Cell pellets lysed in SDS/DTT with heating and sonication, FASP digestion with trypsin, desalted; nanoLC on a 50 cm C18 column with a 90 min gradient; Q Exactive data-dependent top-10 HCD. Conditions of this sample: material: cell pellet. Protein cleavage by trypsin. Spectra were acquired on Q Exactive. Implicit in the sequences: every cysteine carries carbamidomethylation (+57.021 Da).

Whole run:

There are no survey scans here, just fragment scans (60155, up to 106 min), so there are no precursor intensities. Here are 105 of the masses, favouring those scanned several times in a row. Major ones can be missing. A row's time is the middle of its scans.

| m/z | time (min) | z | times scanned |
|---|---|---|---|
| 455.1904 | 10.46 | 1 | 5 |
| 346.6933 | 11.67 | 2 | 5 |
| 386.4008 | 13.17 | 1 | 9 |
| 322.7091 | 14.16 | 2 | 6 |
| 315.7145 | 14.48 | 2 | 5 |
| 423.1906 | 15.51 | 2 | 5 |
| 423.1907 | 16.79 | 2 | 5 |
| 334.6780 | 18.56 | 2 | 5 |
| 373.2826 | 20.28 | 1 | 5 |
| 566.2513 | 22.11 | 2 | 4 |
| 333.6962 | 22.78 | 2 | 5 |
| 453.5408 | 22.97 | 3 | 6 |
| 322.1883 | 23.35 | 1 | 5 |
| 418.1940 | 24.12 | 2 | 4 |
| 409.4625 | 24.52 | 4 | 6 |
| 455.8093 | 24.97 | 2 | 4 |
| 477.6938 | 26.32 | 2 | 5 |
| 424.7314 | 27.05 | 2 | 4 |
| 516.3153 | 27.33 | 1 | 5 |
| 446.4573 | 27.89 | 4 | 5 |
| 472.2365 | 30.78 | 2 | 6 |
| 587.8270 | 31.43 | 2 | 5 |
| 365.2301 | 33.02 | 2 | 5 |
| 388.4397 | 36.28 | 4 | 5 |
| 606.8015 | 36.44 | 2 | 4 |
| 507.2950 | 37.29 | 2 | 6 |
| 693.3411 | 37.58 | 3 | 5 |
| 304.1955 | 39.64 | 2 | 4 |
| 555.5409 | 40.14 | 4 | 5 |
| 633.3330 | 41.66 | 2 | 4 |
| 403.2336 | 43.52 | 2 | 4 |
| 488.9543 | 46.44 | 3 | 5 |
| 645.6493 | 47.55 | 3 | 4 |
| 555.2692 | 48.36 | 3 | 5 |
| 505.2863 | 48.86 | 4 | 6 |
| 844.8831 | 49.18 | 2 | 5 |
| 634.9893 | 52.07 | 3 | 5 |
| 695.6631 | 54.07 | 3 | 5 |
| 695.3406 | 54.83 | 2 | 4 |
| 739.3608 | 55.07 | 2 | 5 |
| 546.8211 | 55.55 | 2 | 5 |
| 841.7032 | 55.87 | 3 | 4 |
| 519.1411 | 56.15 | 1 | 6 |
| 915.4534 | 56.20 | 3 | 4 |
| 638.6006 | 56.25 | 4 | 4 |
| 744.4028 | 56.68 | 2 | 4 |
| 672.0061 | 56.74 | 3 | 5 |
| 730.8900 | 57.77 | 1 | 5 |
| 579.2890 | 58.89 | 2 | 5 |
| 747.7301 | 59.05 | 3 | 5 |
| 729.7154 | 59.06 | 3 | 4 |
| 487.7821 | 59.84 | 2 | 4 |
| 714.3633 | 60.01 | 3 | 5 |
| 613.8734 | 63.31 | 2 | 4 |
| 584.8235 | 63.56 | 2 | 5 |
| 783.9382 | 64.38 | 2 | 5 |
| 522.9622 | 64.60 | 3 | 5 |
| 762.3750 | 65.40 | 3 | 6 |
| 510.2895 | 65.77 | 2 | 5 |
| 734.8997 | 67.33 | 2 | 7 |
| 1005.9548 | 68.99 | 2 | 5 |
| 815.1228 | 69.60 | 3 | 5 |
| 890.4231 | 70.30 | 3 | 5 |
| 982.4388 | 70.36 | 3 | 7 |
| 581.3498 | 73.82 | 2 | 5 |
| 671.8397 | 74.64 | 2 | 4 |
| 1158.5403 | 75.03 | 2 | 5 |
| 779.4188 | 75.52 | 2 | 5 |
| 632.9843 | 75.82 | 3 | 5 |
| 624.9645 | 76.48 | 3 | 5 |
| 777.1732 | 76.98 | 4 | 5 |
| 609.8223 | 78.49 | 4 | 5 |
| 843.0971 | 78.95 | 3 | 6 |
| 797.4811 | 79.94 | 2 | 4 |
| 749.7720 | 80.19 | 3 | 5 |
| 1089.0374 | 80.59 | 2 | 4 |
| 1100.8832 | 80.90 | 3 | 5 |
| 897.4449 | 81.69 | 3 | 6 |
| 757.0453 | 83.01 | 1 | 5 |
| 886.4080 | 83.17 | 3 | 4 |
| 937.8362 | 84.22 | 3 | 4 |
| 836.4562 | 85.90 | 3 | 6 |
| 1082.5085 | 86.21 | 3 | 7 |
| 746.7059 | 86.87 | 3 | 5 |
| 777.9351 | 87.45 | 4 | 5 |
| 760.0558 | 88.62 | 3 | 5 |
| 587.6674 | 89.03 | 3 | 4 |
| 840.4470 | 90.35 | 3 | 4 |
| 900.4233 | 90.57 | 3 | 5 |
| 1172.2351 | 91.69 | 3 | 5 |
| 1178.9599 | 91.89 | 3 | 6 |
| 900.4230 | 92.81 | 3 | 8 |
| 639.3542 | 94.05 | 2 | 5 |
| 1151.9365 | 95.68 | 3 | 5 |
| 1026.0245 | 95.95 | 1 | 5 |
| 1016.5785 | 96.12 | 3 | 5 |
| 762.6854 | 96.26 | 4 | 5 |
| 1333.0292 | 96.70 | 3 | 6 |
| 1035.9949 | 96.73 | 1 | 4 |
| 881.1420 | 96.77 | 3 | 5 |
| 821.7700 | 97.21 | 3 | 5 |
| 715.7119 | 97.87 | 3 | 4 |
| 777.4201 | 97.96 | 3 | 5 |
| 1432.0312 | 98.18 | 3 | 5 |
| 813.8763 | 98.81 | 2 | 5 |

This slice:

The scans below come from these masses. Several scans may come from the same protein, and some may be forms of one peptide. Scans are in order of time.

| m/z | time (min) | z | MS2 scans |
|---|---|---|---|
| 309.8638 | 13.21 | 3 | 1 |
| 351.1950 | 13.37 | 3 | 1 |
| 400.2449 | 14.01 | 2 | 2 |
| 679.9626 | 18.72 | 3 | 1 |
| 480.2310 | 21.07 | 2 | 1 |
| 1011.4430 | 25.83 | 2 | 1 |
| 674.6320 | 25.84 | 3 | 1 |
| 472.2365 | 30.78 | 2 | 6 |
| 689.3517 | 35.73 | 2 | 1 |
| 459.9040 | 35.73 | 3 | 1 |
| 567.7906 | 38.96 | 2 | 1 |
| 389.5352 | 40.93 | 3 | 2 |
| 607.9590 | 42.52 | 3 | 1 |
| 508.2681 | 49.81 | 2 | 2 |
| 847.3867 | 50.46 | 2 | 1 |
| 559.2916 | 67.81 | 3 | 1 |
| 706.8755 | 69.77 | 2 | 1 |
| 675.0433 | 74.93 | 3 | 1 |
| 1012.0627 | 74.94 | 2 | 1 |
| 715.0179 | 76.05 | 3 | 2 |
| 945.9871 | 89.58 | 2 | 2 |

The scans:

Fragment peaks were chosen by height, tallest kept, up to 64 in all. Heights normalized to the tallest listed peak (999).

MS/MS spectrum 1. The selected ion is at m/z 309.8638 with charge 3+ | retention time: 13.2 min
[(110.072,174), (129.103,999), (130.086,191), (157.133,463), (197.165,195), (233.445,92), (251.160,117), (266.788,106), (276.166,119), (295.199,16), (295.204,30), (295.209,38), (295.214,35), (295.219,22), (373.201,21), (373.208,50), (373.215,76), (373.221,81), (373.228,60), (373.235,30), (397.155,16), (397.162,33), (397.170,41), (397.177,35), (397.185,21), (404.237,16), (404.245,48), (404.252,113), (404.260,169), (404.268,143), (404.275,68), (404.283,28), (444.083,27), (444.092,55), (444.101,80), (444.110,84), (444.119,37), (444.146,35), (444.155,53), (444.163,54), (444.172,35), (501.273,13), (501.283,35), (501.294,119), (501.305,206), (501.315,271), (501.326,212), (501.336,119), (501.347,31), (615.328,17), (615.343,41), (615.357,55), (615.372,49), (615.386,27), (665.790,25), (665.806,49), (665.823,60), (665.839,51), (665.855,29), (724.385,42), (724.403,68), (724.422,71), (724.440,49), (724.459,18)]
Likeliest peptide: KLANPTRK (90%)
Fragment annotation: 129.103 y1-H2O | 130.086 y1-NH3 | 251.160 y4++ | 295.214 b3-H2O | 404.260 y3 | 501.315 y4 | 615.357 y5

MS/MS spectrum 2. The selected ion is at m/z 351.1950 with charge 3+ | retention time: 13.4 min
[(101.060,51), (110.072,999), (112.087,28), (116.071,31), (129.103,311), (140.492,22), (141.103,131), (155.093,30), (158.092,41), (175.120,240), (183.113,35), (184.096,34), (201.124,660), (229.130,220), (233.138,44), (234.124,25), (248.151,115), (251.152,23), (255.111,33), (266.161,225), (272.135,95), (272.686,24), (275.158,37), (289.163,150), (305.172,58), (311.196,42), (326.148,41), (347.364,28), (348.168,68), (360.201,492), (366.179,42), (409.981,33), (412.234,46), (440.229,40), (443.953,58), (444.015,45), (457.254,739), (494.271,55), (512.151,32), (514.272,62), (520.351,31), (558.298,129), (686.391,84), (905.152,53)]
Likeliest peptide: DLHKTPANR (99%)
Fragment annotation: 110.072 immonium H | 112.087 immonium R-NH3 | 158.092 y1-NH3 | 175.120 y1 | 201.124 a2 | 229.130 y4++ | 251.152 int LH | 266.161 int HK | 272.135 y2-NH3 | 275.158 y7+++ | 289.163 y2 | 348.168 b3-H2O | 360.201 y3 | 366.179 b3 | 412.234 y7++ | 440.229 y4-NH3 | 457.254 y4 | 494.271 b4 | 558.298 y5 | 686.391 y6

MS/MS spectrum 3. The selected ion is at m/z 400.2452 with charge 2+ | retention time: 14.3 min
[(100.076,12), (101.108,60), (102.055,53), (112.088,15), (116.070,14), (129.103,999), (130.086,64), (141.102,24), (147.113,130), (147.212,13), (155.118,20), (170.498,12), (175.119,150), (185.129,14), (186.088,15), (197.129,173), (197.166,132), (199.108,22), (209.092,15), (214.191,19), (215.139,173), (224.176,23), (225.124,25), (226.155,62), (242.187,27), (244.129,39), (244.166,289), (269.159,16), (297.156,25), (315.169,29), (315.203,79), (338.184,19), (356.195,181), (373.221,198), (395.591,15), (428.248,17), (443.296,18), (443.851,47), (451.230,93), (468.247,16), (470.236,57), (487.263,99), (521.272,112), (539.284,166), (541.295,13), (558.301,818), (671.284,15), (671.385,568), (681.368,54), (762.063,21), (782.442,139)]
Likeliest peptide: KLANPTR (99%)
Fragment annotation: 101.108 a1 | 112.088 immonium R-NH3 | 175.119 y1 | 185.129 int LA | 186.088 int AN | 199.108 int PT | 214.191 a2 | 224.176 b2-H2O | 242.187 b2 | 356.195 y3-NH3 | 373.221 y3 | 470.236 y4-NH3 | 487.263 y4 | 558.301 y5 | 671.385 y6

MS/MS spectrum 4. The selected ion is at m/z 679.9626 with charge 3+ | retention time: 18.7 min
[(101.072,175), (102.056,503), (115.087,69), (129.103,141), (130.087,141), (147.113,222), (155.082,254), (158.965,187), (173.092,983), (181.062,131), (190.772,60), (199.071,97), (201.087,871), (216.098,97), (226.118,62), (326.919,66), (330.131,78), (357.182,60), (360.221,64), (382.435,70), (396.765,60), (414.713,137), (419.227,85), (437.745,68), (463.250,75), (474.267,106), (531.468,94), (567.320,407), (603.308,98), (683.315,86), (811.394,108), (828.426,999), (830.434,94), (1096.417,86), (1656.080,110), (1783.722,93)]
Likeliest peptide: AEESSQSTENM(ox)PQENNVK (90%)
Fragment annotation: 101.072 immonium Q | 102.056 immonium E | 129.103 y1-H2O | 130.087 y1-NH3 | 147.113 y1 | 173.092 a2 | 201.087 b2 | 216.098 int SQ | 226.118 int PQ | 330.131 b3 | 357.182 y6-H2O++ | 360.221 y3 | 414.713 y7++ | 474.267 y4 | 603.308 y5 | 811.394 y7-NH3 | 828.426 y7

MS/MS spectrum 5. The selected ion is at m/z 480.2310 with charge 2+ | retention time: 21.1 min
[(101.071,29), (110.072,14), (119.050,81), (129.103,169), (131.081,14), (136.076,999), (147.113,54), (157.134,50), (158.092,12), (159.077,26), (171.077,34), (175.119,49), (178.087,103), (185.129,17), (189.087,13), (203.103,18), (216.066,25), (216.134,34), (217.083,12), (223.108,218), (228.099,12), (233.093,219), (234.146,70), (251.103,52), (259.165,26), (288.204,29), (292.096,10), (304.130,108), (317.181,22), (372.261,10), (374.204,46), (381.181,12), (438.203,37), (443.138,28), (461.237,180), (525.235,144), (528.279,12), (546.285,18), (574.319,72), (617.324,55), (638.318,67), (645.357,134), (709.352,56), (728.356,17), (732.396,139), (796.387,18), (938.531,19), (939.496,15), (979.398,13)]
Likeliest peptide: YSALSGM(ox)SK (99%)
Fragment annotation: 129.103 y1-H2O | 131.081 int SA-CO | 136.076 immonium Y | 147.113 y1 | 157.134 int AL-CO | 159.077 int SA | 185.129 int AL | 216.134 y2-H2O | 223.108 a2 | 233.093 b2-H2O | 234.146 y2 | 251.103 b2 | 292.096 int SGM(ox) | 304.130 b3-H2O | 317.181 y3-CH4SO | 374.204 y4-CH4SO | 381.181 y3 | 438.203 y4 | 461.237 y5-CH4SO | 525.235 y5 | 574.319 y6-CH4SO | 638.318 y6 | 645.357 y7-CH4SO | 709.352 y7 | 796.387 y8

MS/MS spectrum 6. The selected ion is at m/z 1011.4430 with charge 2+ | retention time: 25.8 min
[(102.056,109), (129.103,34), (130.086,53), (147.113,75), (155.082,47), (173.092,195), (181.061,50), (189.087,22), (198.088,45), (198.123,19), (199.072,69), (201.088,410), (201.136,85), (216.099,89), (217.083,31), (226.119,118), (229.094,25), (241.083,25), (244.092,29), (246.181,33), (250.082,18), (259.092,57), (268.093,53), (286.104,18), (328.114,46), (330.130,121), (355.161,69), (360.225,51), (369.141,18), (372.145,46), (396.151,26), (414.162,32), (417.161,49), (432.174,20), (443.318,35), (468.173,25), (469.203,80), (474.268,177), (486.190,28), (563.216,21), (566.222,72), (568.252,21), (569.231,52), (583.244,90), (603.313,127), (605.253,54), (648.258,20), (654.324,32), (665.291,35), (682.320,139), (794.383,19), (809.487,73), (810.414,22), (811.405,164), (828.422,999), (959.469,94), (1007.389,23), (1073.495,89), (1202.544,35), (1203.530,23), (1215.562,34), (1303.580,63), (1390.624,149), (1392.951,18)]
Relative to scan 4, this peptide measures about 15.99 Da lighter. Recurring here: scan 4's b2, b3, y1, y3, y4, y5 and y7.
Likeliest peptide: AEESSQSTENMPQENNVK (99%)
Fragment annotation: 102.056 immonium E | 129.103 y1-H2O | 130.086 y1-NH3 | 147.113 y1 | 173.092 a2 | 189.087 int ST | 198.088 int SQ-H2O | 198.123 int PQ-CO | 199.072 int ES-H2O | 201.088 b2 | 216.099 int SQ | 217.083 int ES | 226.119 int PQ | 229.094 int NN | 241.083 int EE-H2O | 244.092 int EN | 246.181 y2 | 259.092 int EE | 330.130 b3 | 355.161 int PQE | 360.225 y3 | 417.161 b4 | 432.174 int ESSQ | 469.203 int PQEN | 474.268 y4 | 486.190 b5-H2O | 583.244 int PQENN | 603.313 y5 | 682.320 int PQENNV | 810.414 y7-H2O | 811.405 y7-NH3 | 828.422 y7 | 959.469 y8 | 1073.495 y9 | 1202.544 y10 | 1303.580 y11 | 1390.624 y12

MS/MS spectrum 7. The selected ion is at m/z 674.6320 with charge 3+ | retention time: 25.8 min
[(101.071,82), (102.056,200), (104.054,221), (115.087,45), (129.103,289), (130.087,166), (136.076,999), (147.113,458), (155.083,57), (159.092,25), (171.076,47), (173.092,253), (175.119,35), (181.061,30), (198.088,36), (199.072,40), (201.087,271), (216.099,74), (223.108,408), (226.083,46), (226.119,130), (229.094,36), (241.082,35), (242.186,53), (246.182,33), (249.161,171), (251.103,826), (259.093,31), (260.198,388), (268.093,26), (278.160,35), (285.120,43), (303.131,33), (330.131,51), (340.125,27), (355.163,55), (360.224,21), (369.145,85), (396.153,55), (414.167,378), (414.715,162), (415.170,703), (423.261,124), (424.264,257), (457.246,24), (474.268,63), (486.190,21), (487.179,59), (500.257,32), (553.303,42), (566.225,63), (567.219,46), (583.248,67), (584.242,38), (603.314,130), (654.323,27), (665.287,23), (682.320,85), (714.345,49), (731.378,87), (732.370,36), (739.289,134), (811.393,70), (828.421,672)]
The same neutral mass as scan 6, at another charge and at about the same time. Recurring here: scan 6's b2, b3, y1, y2, y3, y4, y5 and y7.
Likeliest peptide: AEESSQSTENMPQENNVK (99%)
Fragment annotation: 101.071 immonium Q | 102.056 immonium E | 104.054 immonium M | 129.103 y1-H2O | 130.087 y1-NH3 | 147.113 y1 | 173.092 a2 | 201.087 b2 | 246.182 y2 | 285.120 int SSQ-H2O | 303.131 int SSQ | 330.131 b3 | 355.163 int PQE | 360.224 y3 | 414.715 y7++ | 457.246 y4-NH3 | 474.268 y4 | 583.248 int PQENN | 603.314 y5 | 682.320 int PQENNV | 714.345 y6-NH3 | 811.393 y7-NH3 | 828.421 y7

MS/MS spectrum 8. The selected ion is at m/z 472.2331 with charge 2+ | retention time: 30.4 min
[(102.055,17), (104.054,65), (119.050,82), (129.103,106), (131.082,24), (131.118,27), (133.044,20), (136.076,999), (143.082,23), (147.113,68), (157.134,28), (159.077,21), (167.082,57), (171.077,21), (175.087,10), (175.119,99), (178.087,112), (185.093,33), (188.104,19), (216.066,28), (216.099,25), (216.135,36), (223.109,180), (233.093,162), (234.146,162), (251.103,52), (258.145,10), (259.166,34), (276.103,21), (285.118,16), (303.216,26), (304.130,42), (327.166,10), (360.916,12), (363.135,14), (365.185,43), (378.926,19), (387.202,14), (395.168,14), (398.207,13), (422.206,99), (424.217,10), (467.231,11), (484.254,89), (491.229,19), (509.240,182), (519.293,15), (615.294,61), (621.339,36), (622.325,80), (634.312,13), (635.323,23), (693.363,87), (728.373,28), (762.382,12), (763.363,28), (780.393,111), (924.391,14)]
Relative to scan 5, the neutral mass is about 16.00 Da lighter. The peaks in common include that scan's b2, y1 and y2. Moved by the same mass: scan 5's y3 to 365.185, y4 to 422.206, y5 to 509.240, y6 to 622.325, y7 to 693.363.
Likeliest peptide: YSALSGMSK (99%)
Fragment annotation: 104.054 immonium M | 129.103 y1-H2O | 131.082 int SA-CO | 136.076 immonium Y | 147.113 y1 | 159.077 int SA | 216.135 y2-H2O | 223.109 a2 | 233.093 b2-H2O | 234.146 y2 | 251.103 b2 | 258.145 int LSG | 276.103 int SGM | 304.130 b3-H2O | 363.135 int SGMS | 365.185 y3 | 422.206 y4 | 491.229 y5-H2O | 509.240 y5 | 622.325 y6 | 693.363 y7 | 762.382 y8-H2O | 763.363 y8-NH3 | 780.393 y8
Likely co-fragmented peptide: NTLMPPDR [z=2] - 175.119 y1 | 216.099 b2 | 387.202 y3 | 484.254 y4 | 615.294 y5 | 728.373 y6

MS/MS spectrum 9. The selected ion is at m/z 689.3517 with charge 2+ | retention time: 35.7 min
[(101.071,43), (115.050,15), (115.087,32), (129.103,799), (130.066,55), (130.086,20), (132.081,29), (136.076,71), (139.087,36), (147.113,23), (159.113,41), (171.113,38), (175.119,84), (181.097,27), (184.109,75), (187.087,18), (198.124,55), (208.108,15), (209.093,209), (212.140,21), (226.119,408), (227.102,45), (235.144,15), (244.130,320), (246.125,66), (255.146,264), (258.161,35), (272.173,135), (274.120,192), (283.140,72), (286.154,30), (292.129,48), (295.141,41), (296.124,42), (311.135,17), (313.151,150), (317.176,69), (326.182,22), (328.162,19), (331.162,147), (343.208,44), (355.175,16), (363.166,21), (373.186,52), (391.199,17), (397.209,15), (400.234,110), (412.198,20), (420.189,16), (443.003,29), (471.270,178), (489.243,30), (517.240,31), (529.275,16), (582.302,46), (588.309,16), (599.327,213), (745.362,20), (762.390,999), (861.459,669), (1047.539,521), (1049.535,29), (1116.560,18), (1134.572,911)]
Likeliest peptide: DKSWVYQAGAPR (99%)
Fragment annotation: 101.071 immonium Q | 136.076 immonium Y | 175.119 y1 | 226.119 b2-H2O | 227.102 b2-NH3 | 244.130 b2 | 246.125 int SW-CO | 255.146 y2-NH3 | 258.161 int WV-CO | 272.173 y2 | 274.120 int SW | 286.154 int WV | 292.129 int YQ | 313.151 b3-H2O | 326.182 y3-NH3 | 328.162 int QAGA | 331.162 b3 | 343.208 y3 | 363.166 int YQA | 373.186 y7-NH3++ | 391.199 int VYQ | 400.234 y4 | 420.189 int YQAG | 471.270 y5 | 489.243 a4 | 517.240 b4 | 582.302 y6-NH3 | 599.327 y6 | 745.362 y7-NH3 | 762.390 y7 | 861.459 y8 | 1047.539 y9 | 1116.560 y10-H2O | 1134.572 y10

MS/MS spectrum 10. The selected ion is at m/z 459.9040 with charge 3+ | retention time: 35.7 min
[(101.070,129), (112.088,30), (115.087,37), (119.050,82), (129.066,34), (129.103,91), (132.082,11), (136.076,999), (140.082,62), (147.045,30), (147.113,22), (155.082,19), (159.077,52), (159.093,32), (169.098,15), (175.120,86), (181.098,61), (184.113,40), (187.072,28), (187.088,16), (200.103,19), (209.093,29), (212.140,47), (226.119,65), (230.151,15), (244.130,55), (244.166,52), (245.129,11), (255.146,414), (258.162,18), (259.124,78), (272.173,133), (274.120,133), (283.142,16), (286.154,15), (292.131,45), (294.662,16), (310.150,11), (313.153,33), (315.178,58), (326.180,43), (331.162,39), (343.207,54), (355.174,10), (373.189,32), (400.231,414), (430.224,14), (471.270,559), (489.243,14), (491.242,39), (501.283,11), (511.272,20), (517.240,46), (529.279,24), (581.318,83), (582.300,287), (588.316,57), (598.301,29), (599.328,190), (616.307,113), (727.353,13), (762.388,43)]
The same neutral mass as scan 9, in a different charge state and at about the same time. Recurring here: that scan's b4, y1, y2, y3, y4, y5, y6 and y7.
Likeliest peptide: DKSWVYQAGAPR (99%)
Fragment annotation: 101.070 immonium Q | 112.088 immonium R-NH3 | 129.066 int AG | 136.076 immonium Y | 159.093 immonium W | 169.098 int AP | 175.120 y1 | 200.103 int QA | 226.119 b2-H2O | 244.130 b2 | 255.146 y2-NH3 | 258.162 int WV-CO | 259.124 b4++ | 272.173 y2 | 274.120 int SW | 286.154 int WV | 292.131 int YQ | 313.153 b3-H2O | 326.180 y3-NH3 | 331.162 b3 | 343.207 y3 | 373.189 y7-NH3++ | 400.231 y4 | 471.270 y5 | 489.243 a4 | 501.283 int KSWV | 517.240 b4 | 582.300 y6-NH3 | 588.316 a5 | 598.301 b5-H2O | 599.328 y6 | 616.307 b5 | 762.388 y7

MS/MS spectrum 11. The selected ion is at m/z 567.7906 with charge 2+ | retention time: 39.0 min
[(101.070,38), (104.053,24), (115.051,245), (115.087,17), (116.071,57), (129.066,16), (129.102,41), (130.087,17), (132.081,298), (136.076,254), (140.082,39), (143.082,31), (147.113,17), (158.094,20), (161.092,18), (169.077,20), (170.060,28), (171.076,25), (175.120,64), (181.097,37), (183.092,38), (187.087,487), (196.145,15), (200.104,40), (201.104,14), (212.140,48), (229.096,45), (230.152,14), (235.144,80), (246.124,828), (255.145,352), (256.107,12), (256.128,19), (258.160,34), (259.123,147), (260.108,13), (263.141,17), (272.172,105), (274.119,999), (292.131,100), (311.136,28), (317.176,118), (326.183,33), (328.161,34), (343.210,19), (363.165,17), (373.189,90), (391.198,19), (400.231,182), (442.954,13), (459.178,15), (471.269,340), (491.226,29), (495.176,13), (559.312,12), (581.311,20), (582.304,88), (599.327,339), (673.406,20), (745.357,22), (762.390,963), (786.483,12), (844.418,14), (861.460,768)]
Compared with scan 9, this peptide measures about 243.12 Da lighter. The peaks in common include scan 9's y1, y2, y3, y4, y5, y6, y7 and y8. Shifted by that mass: scan 9's b4 to 274.119 (b2 here).
Likeliest peptide: SWVYQAGAPR (99%)
Fragment annotation: 101.070 immonium Q | 129.066 int AG | 136.076 immonium Y | 158.094 y1-NH3 | 175.120 y1 | 200.104 int QA | 235.144 int VY-CO | 246.124 a2 | 255.145 y2-NH3 | 256.107 b2-H2O | 263.141 int VY | 272.172 y2 | 274.119 b2 | 292.131 int YQ | 326.183 y3-NH3 | 328.161 int QAGA | 343.210 y3 | 363.165 int YQA | 373.189 b3 | 391.198 int VYQ | 400.231 y4 | 471.269 y5 | 582.304 y6-NH3 | 599.327 y6 | 762.390 y7 | 861.460 y8

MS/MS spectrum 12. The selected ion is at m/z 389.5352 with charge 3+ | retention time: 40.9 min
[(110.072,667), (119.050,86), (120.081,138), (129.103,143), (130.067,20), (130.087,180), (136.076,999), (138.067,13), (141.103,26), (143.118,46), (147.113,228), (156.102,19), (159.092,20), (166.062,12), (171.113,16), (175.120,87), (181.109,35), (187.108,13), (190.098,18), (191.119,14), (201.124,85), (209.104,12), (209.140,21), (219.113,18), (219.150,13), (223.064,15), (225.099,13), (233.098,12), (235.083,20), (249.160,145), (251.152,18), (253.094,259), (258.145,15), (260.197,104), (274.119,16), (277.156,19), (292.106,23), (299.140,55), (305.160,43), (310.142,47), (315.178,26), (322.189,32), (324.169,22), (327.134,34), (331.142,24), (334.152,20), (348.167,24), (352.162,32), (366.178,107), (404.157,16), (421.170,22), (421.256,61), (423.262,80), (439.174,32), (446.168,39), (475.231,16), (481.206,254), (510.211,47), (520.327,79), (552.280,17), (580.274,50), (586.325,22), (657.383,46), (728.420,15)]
Likeliest peptide: HDWAHVVFR (99%)
Fragment annotation: 110.072 immonium H | 120.081 immonium F | 159.092 immonium W | 175.120 y1 | 225.099 a2 | 235.083 b2-H2O | 253.094 b2 | 305.160 y2-NH3 | 322.189 y2 | 421.256 y3 | 439.174 b3 | 510.211 b4 | 520.327 y4 | 657.383 y5 | 728.420 y6
Likely co-fragmented peptide: DIHDVYYIK [z=3] - 147.113 y1 | 260.197 y2 | 366.178 b3 | 423.262 y3 | 481.206 b4 | 580.274 b5 | 586.325 y4

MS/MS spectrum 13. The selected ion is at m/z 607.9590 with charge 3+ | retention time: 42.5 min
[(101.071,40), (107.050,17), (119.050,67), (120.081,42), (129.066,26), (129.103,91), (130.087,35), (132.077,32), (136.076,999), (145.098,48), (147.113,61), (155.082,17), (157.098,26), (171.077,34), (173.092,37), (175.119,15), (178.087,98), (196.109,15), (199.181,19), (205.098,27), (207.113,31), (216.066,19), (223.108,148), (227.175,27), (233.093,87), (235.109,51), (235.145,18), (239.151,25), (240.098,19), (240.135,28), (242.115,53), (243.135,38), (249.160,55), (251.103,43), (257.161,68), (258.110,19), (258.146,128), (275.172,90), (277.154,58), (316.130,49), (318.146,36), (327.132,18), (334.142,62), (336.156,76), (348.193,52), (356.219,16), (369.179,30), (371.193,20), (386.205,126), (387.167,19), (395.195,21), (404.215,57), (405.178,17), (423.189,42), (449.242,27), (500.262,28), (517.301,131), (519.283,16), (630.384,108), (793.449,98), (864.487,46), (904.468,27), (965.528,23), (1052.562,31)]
Likeliest peptide: NQYVSPNDFYQYRK (60%)
Fragment annotation: 101.071 immonium Q | 120.081 immonium F | 129.103 y1-H2O | 130.087 y1-NH3 | 136.076 immonium Y | 147.113 y1 | 327.132 int PND | 449.242 y3-NH3 | 904.468 y6
Likely co-fragmented peptide: YSTAYILEQK [z=2] - 251.103 b2 | 275.172 y2 | 404.215 y3 | 423.189 b4 | 517.301 y4 | 630.384 y5 | 793.449 y6 | 864.487 y7 | 965.528 y8 | 1052.562 y9

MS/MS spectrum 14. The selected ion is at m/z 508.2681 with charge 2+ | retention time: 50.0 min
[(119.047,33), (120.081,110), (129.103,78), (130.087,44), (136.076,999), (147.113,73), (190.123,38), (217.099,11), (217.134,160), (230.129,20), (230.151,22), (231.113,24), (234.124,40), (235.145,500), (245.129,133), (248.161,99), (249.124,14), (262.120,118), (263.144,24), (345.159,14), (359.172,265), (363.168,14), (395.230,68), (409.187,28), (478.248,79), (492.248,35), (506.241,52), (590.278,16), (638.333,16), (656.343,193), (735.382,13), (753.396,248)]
Likeliest peptide: YVPFNFTK (99%)
Fragment annotation: 120.081 immonium F | 129.103 y1-H2O | 130.087 y1-NH3 | 136.076 immonium Y | 147.113 y1 | 230.151 y2-H2O | 231.113 int FT-H2O | 234.124 int FN-CO | 235.145 a2 | 245.129 b2-H2O | 248.161 y2 | 249.124 int FT | 262.120 int FN | 345.159 int NFT-H2O | 359.172 int PFN | 363.168 int NFT | 395.230 y3 | 409.187 int FNF | 492.248 y4-NH3 | 506.241 int PFNF | 638.333 y5-H2O | 656.343 y5 | 735.382 y6-H2O | 753.396 y6

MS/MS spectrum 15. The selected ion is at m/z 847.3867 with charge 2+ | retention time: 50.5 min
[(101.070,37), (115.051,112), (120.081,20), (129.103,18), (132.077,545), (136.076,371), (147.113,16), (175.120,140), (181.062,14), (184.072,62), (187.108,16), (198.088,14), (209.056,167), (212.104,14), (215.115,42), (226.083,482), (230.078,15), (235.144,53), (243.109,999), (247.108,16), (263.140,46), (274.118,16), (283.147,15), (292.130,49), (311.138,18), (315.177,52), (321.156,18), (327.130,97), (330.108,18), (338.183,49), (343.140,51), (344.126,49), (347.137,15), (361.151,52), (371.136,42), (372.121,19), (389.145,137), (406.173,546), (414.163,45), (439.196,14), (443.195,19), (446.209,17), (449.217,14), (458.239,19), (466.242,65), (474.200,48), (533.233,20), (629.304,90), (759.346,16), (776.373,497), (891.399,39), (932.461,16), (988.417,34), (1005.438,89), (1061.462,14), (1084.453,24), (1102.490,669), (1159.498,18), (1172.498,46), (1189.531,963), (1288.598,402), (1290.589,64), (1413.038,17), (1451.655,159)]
Likeliest peptide: NQYVSPNDFYQYR (99%)
Fragment annotation: 101.070 immonium Q | 120.081 immonium F | 136.076 immonium Y | 175.120 y1 | 187.108 int VS | 212.104 int PN | 215.115 a2 | 226.083 b2-NH3 | 230.078 int ND | 235.144 int YV-CO | 243.109 b2 | 263.140 int YV | 283.147 int FY-CO | 292.130 int QY | 311.138 int FY | 321.156 y2-NH3 | 327.130 int PND | 338.183 y2 | 389.145 b3-NH3 | 406.173 b3 | 414.163 int SPND | 439.196 int FYQ | 446.209 y6++ | 449.217 y3-NH3 | 466.242 y3 | 474.200 int PNDF | 629.304 y4 | 759.346 y5-NH3 | 776.373 y5 | 891.399 y6 | 988.417 y7-NH3 | 1005.438 y7 | 1102.490 y8 | 1172.498 y9-NH3 | 1189.531 y9 | 1288.598 y10 | 1451.655 y11

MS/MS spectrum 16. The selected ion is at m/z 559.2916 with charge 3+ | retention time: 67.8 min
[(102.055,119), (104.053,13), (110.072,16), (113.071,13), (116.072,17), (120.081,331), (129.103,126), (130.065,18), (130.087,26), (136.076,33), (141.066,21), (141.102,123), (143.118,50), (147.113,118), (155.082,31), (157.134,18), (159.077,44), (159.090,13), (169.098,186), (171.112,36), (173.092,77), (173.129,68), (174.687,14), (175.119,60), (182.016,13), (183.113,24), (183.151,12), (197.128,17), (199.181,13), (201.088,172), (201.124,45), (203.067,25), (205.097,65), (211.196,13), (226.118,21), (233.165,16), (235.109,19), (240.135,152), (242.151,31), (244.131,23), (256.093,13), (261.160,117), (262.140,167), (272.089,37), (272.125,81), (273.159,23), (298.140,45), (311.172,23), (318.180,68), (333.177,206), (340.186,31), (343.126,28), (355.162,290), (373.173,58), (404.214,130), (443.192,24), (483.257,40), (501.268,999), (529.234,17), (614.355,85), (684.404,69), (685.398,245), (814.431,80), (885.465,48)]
Likeliest peptide: ASDSLFGLAEALPAADK (99%)
Fragment annotation: 102.055 immonium E | 120.081 immonium F | 129.103 y1-H2O | 130.087 y1-NH3 | 141.066 b2-H2O | 141.102 int PA-CO | 143.118 int GL-CO | 147.113 y1 | 159.077 b2 | 169.098 int PA | 171.112 int GL | 173.092 int AE-CO | 173.129 int SL-CO | 183.113 int SL-H2O | 201.088 int AE | 201.124 int SL | 203.067 int SD | 205.097 int FG | 233.165 int LF-CO | 240.135 int PAA | 242.151 int GLA | 244.131 y2-H2O | 256.093 b3-H2O | 261.160 int LF | 262.140 y2 | 272.125 int AEA | 318.180 int LFG | 333.177 y3 | 343.126 b4-H2O | 355.162 int PAAD | 404.214 y4 | 483.257 y5-H2O | 501.268 y5 | 614.355 y6 | 814.431 y8 | 885.465 y9

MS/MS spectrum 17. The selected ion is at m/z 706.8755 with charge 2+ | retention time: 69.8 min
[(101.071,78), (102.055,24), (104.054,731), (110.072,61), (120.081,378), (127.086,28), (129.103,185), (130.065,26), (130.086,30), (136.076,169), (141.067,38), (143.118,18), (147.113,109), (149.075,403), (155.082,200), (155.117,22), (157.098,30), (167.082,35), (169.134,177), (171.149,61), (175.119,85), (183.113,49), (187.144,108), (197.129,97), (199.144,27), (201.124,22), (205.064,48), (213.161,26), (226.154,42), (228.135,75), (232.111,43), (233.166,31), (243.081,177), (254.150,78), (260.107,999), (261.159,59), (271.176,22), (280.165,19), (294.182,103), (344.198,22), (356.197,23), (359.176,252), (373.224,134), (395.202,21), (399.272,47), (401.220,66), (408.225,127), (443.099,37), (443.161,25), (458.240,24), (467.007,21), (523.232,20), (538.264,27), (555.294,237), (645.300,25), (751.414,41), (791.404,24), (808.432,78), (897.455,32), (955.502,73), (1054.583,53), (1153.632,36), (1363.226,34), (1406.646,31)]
Likeliest peptide: MQVVFGPVFNFK (99%)
Fragment annotation: 101.071 immonium Q | 104.054 immonium M | 120.081 immonium F | 127.086 int GP-CO | 129.103 y1-H2O | 130.086 y1-NH3 | 147.113 y1 | 155.082 int GP | 169.134 int PV-CO | 171.149 int VV-CO | 197.129 int PV | 199.144 int VV | 228.135 int QV | 232.111 a2 | 243.081 b2-NH3 | 254.150 int GPV | 260.107 b2 | 294.182 y2 | 344.198 int PVF | 359.176 b3 | 401.220 int VFGP | 408.225 y3 | 458.240 b4 | 538.264 y4-NH3 | 555.294 y4 | 645.300 b6-NH3 | 751.414 y6 | 791.404 y7-NH3 | 808.432 y7 | 955.502 y8 | 1054.583 y9 | 1153.632 y10

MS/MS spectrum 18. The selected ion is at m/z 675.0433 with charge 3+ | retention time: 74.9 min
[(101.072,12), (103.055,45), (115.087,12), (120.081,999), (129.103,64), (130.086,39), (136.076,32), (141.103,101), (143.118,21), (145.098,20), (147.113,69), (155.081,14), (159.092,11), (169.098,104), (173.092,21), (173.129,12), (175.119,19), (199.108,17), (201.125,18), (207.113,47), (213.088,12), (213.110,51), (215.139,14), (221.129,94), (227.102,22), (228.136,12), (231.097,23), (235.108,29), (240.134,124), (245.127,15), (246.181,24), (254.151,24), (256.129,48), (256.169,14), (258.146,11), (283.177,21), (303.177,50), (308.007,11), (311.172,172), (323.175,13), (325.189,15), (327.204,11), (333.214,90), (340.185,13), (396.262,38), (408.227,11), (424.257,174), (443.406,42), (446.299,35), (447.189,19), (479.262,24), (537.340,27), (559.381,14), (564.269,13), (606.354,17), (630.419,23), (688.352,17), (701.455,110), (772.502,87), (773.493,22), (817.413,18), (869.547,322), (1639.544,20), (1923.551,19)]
Likeliest peptide: FSTEVGLTATFPAAALISVK (99%)
Fragment annotation: 120.081 immonium F | 129.103 y1-H2O | 130.086 y1-NH3 | 141.103 int PA-CO | 145.098 int TA-CO | 147.113 y1 | 155.081 int TA-H2O | 169.098 int PA | 173.092 int TA | 173.129 int IS-CO | 201.125 int IS | 207.113 a2 | 213.088 int TE-H2O | 215.139 y4-NH3++ | 231.097 int TE | 235.108 b2 | 240.134 int PAA | 245.127 int FP | 246.181 y2 | 311.172 int PAAA | 327.204 int AAAL | 333.214 y3 | 424.257 int PAAAL | 446.299 y4 | 447.189 b4-H2O | 537.340 int PAAALI | 559.381 y5 | 564.269 b5 | 630.419 y6 | 701.455 y7 | 772.502 y8 | 817.413 b8-H2O | 869.547 y9

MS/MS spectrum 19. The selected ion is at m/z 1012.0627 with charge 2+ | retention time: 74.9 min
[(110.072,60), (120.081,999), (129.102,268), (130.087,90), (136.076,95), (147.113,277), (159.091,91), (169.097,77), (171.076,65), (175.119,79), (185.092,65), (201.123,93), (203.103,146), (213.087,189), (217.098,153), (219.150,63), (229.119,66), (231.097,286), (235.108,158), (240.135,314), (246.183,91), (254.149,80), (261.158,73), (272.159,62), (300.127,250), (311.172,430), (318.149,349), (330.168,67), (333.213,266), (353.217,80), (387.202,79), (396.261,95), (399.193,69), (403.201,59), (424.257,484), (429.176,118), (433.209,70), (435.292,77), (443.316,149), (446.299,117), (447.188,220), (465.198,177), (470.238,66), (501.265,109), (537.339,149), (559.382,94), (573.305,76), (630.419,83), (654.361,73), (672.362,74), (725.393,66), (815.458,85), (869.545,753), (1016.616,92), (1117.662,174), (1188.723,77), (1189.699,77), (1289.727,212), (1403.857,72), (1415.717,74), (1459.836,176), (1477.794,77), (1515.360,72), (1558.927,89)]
Same neutral mass as scan 18, in a different charge state and at about the same time. Shared peaks include scan 18's b2, y1, y2, y3, y4, y5, y6 and y9.
Likeliest peptide: FSTEVGLTATFPAAALISVK (99%)
Fragment annotation: 120.081 immonium F | 129.102 y1-H2O | 130.087 y1-NH3 | 147.113 y1 | 169.097 int PA | 201.123 int IS | 203.103 int TE-CO | 213.087 int TE-H2O | 217.098 b2-H2O | 229.119 int EV | 231.097 int TE | 235.108 b2 | 240.135 int PAA | 246.183 y2 | 254.149 int GLT-H2O | 272.159 int GLT | 311.172 int PAAA | 318.149 b3-H2O | 330.168 int TEV | 333.213 y3 | 387.202 int FPAA | 424.257 int PAAAL | 446.299 y4 | 447.188 b4-H2O | 465.198 b4 | 537.339 int PAAALI | 559.382 y5 | 630.419 y6 | 869.545 y9 | 1016.616 y10 | 1117.662 y11 | 1558.927 y16

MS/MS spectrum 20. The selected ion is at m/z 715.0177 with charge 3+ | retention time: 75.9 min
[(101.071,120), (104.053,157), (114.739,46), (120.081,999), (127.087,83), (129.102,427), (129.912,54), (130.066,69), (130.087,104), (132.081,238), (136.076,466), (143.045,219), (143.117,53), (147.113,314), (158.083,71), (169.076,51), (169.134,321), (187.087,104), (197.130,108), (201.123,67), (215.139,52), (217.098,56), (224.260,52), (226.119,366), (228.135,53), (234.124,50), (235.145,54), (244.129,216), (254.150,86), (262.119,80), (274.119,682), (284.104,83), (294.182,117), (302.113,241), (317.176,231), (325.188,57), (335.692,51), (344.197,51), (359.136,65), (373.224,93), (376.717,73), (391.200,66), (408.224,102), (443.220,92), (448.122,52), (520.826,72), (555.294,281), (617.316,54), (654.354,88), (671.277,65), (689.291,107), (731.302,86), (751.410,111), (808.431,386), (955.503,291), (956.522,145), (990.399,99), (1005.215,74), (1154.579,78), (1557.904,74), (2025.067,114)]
Relative to scan 17, the neutral mass is about 730.29 Da heavier. The peaks in common include that scan's y1, y2, y3, y4, y6, y7 and y8. Moved by the same mass: that scan's b2 to 990.399 (b8 here).
Likeliest peptide: DWGEDKMQVVFGPVFNFK (99%)
Fragment annotation: 101.071 immonium Q | 104.053 immonium M | 120.081 immonium F | 129.102 y1-H2O | 130.087 y1-NH3 | 147.113 y1 | 169.134 int PV-CO | 197.130 int PV | 228.135 int QV | 234.124 int FN-CO | 244.129 int DK | 254.150 int GPV | 262.119 int FN | 274.119 a2 | 284.104 b2-H2O | 294.182 y2 | 302.113 b2 | 344.197 int PVF | 359.136 b3 | 391.200 y3-NH3 | 408.224 y3 | 555.294 y4 | 654.354 y5 | 731.302 b6 | 751.410 y6 | 808.431 y7 | 955.503 y8 | 990.399 b8

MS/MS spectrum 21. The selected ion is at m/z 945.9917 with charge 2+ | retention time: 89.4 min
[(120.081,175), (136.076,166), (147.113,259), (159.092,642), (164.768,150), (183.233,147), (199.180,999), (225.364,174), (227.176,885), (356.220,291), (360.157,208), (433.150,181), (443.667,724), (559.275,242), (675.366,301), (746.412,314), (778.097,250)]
Likeliest peptide: ILEWMDLMLAVQAETK (90%)
Fragment annotation: 147.113 y1 | 159.092 immonium W | 199.180 a2 | 227.176 b2 | 356.220 b3 | 360.157 int MDL | 559.275 y5-NH3 | 675.366 y6 | 746.412 y7

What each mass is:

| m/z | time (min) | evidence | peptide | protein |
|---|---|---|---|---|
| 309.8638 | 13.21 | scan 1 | KLANPTRK | Uncharacterized protein (A0A0B7GWS4) |
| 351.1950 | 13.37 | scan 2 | DLHKTPANR | Uncharacterized protein (A0A0B7GWS4) |
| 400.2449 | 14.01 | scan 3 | KLANPTR | Uncharacterized protein (A0A0B7GWS4) |
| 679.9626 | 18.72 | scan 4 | AEESSQSTENM(ox)PQENNVK | Uncharacterized protein (A0A0B7GWS4) |
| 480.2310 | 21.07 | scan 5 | YSALSGM(ox)SK | Uncharacterized protein (A0A0B7GWS4) |
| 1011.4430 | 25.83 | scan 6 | AEESSQSTENMPQENNVK | Uncharacterized protein (A0A0B7GWS4) |
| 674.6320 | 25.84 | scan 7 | AEESSQSTENMPQENNVK | Uncharacterized protein (A0A0B7GWS4) |
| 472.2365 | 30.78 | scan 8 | YSALSGMSK | Uncharacterized protein (A0A0B7GWS4) |
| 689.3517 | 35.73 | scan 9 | DKSWVYQAGAPR | Uncharacterized protein (A0A0B7GWS4) |
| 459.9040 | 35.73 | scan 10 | DKSWVYQAGAPR | Uncharacterized protein (A0A0B7GWS4) |
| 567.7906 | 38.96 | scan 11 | SWVYQAGAPR | Uncharacterized protein (A0A0B7GWS4) |
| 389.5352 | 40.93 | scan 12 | HDWAHVVFR | Uncharacterized protein (A0A0B7GWS4) |
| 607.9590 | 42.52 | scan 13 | NQYVSPNDFYQYRK (uncertain) | Uncharacterized protein (A0A0B7GWS4), if the peptide is right |
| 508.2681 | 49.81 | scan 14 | YVPFNFTK | Uncharacterized protein (A0A0B7GWS4) |
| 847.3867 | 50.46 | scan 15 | NQYVSPNDFYQYR | Uncharacterized protein (A0A0B7GWS4) |
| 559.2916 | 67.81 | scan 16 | ASDSLFGLAEALPAADK | Uncharacterized protein (A0A0B7GWS4) |
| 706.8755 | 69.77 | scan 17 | MQVVFGPVFNFK | Uncharacterized protein (A0A0B7GWS4) |
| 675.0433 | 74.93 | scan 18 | FSTEVGLTATFPAAALISVK | Uncharacterized protein (A0A0B7GWS4) |
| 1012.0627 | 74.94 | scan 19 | FSTEVGLTATFPAAALISVK | Uncharacterized protein (A0A0B7GWS4) |
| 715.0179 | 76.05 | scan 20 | DWGEDKMQVVFGPVFNFK | Uncharacterized protein (A0A0B7GWS4) |
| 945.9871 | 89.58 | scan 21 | ILEWMDLMLAVQAETK | Uncharacterized protein (A0A0B7GWS4) |

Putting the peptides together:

- Scans 1, 2, 3, 4, 5, 6, 7, 8, 9, 10, 11, 12, 14, 15, 16, 17, 18, 19, 20 and 21: 15 peptides of Uncharacterized protein (FUT82_14265, A0A0B7GWS4, Treponema phagedenis). These scans cover residues 20-57, 123-139, 143-150, 171-179, 186-206, 238-246 and 248-302 of its 319 residues. Scan 13 may belong here too.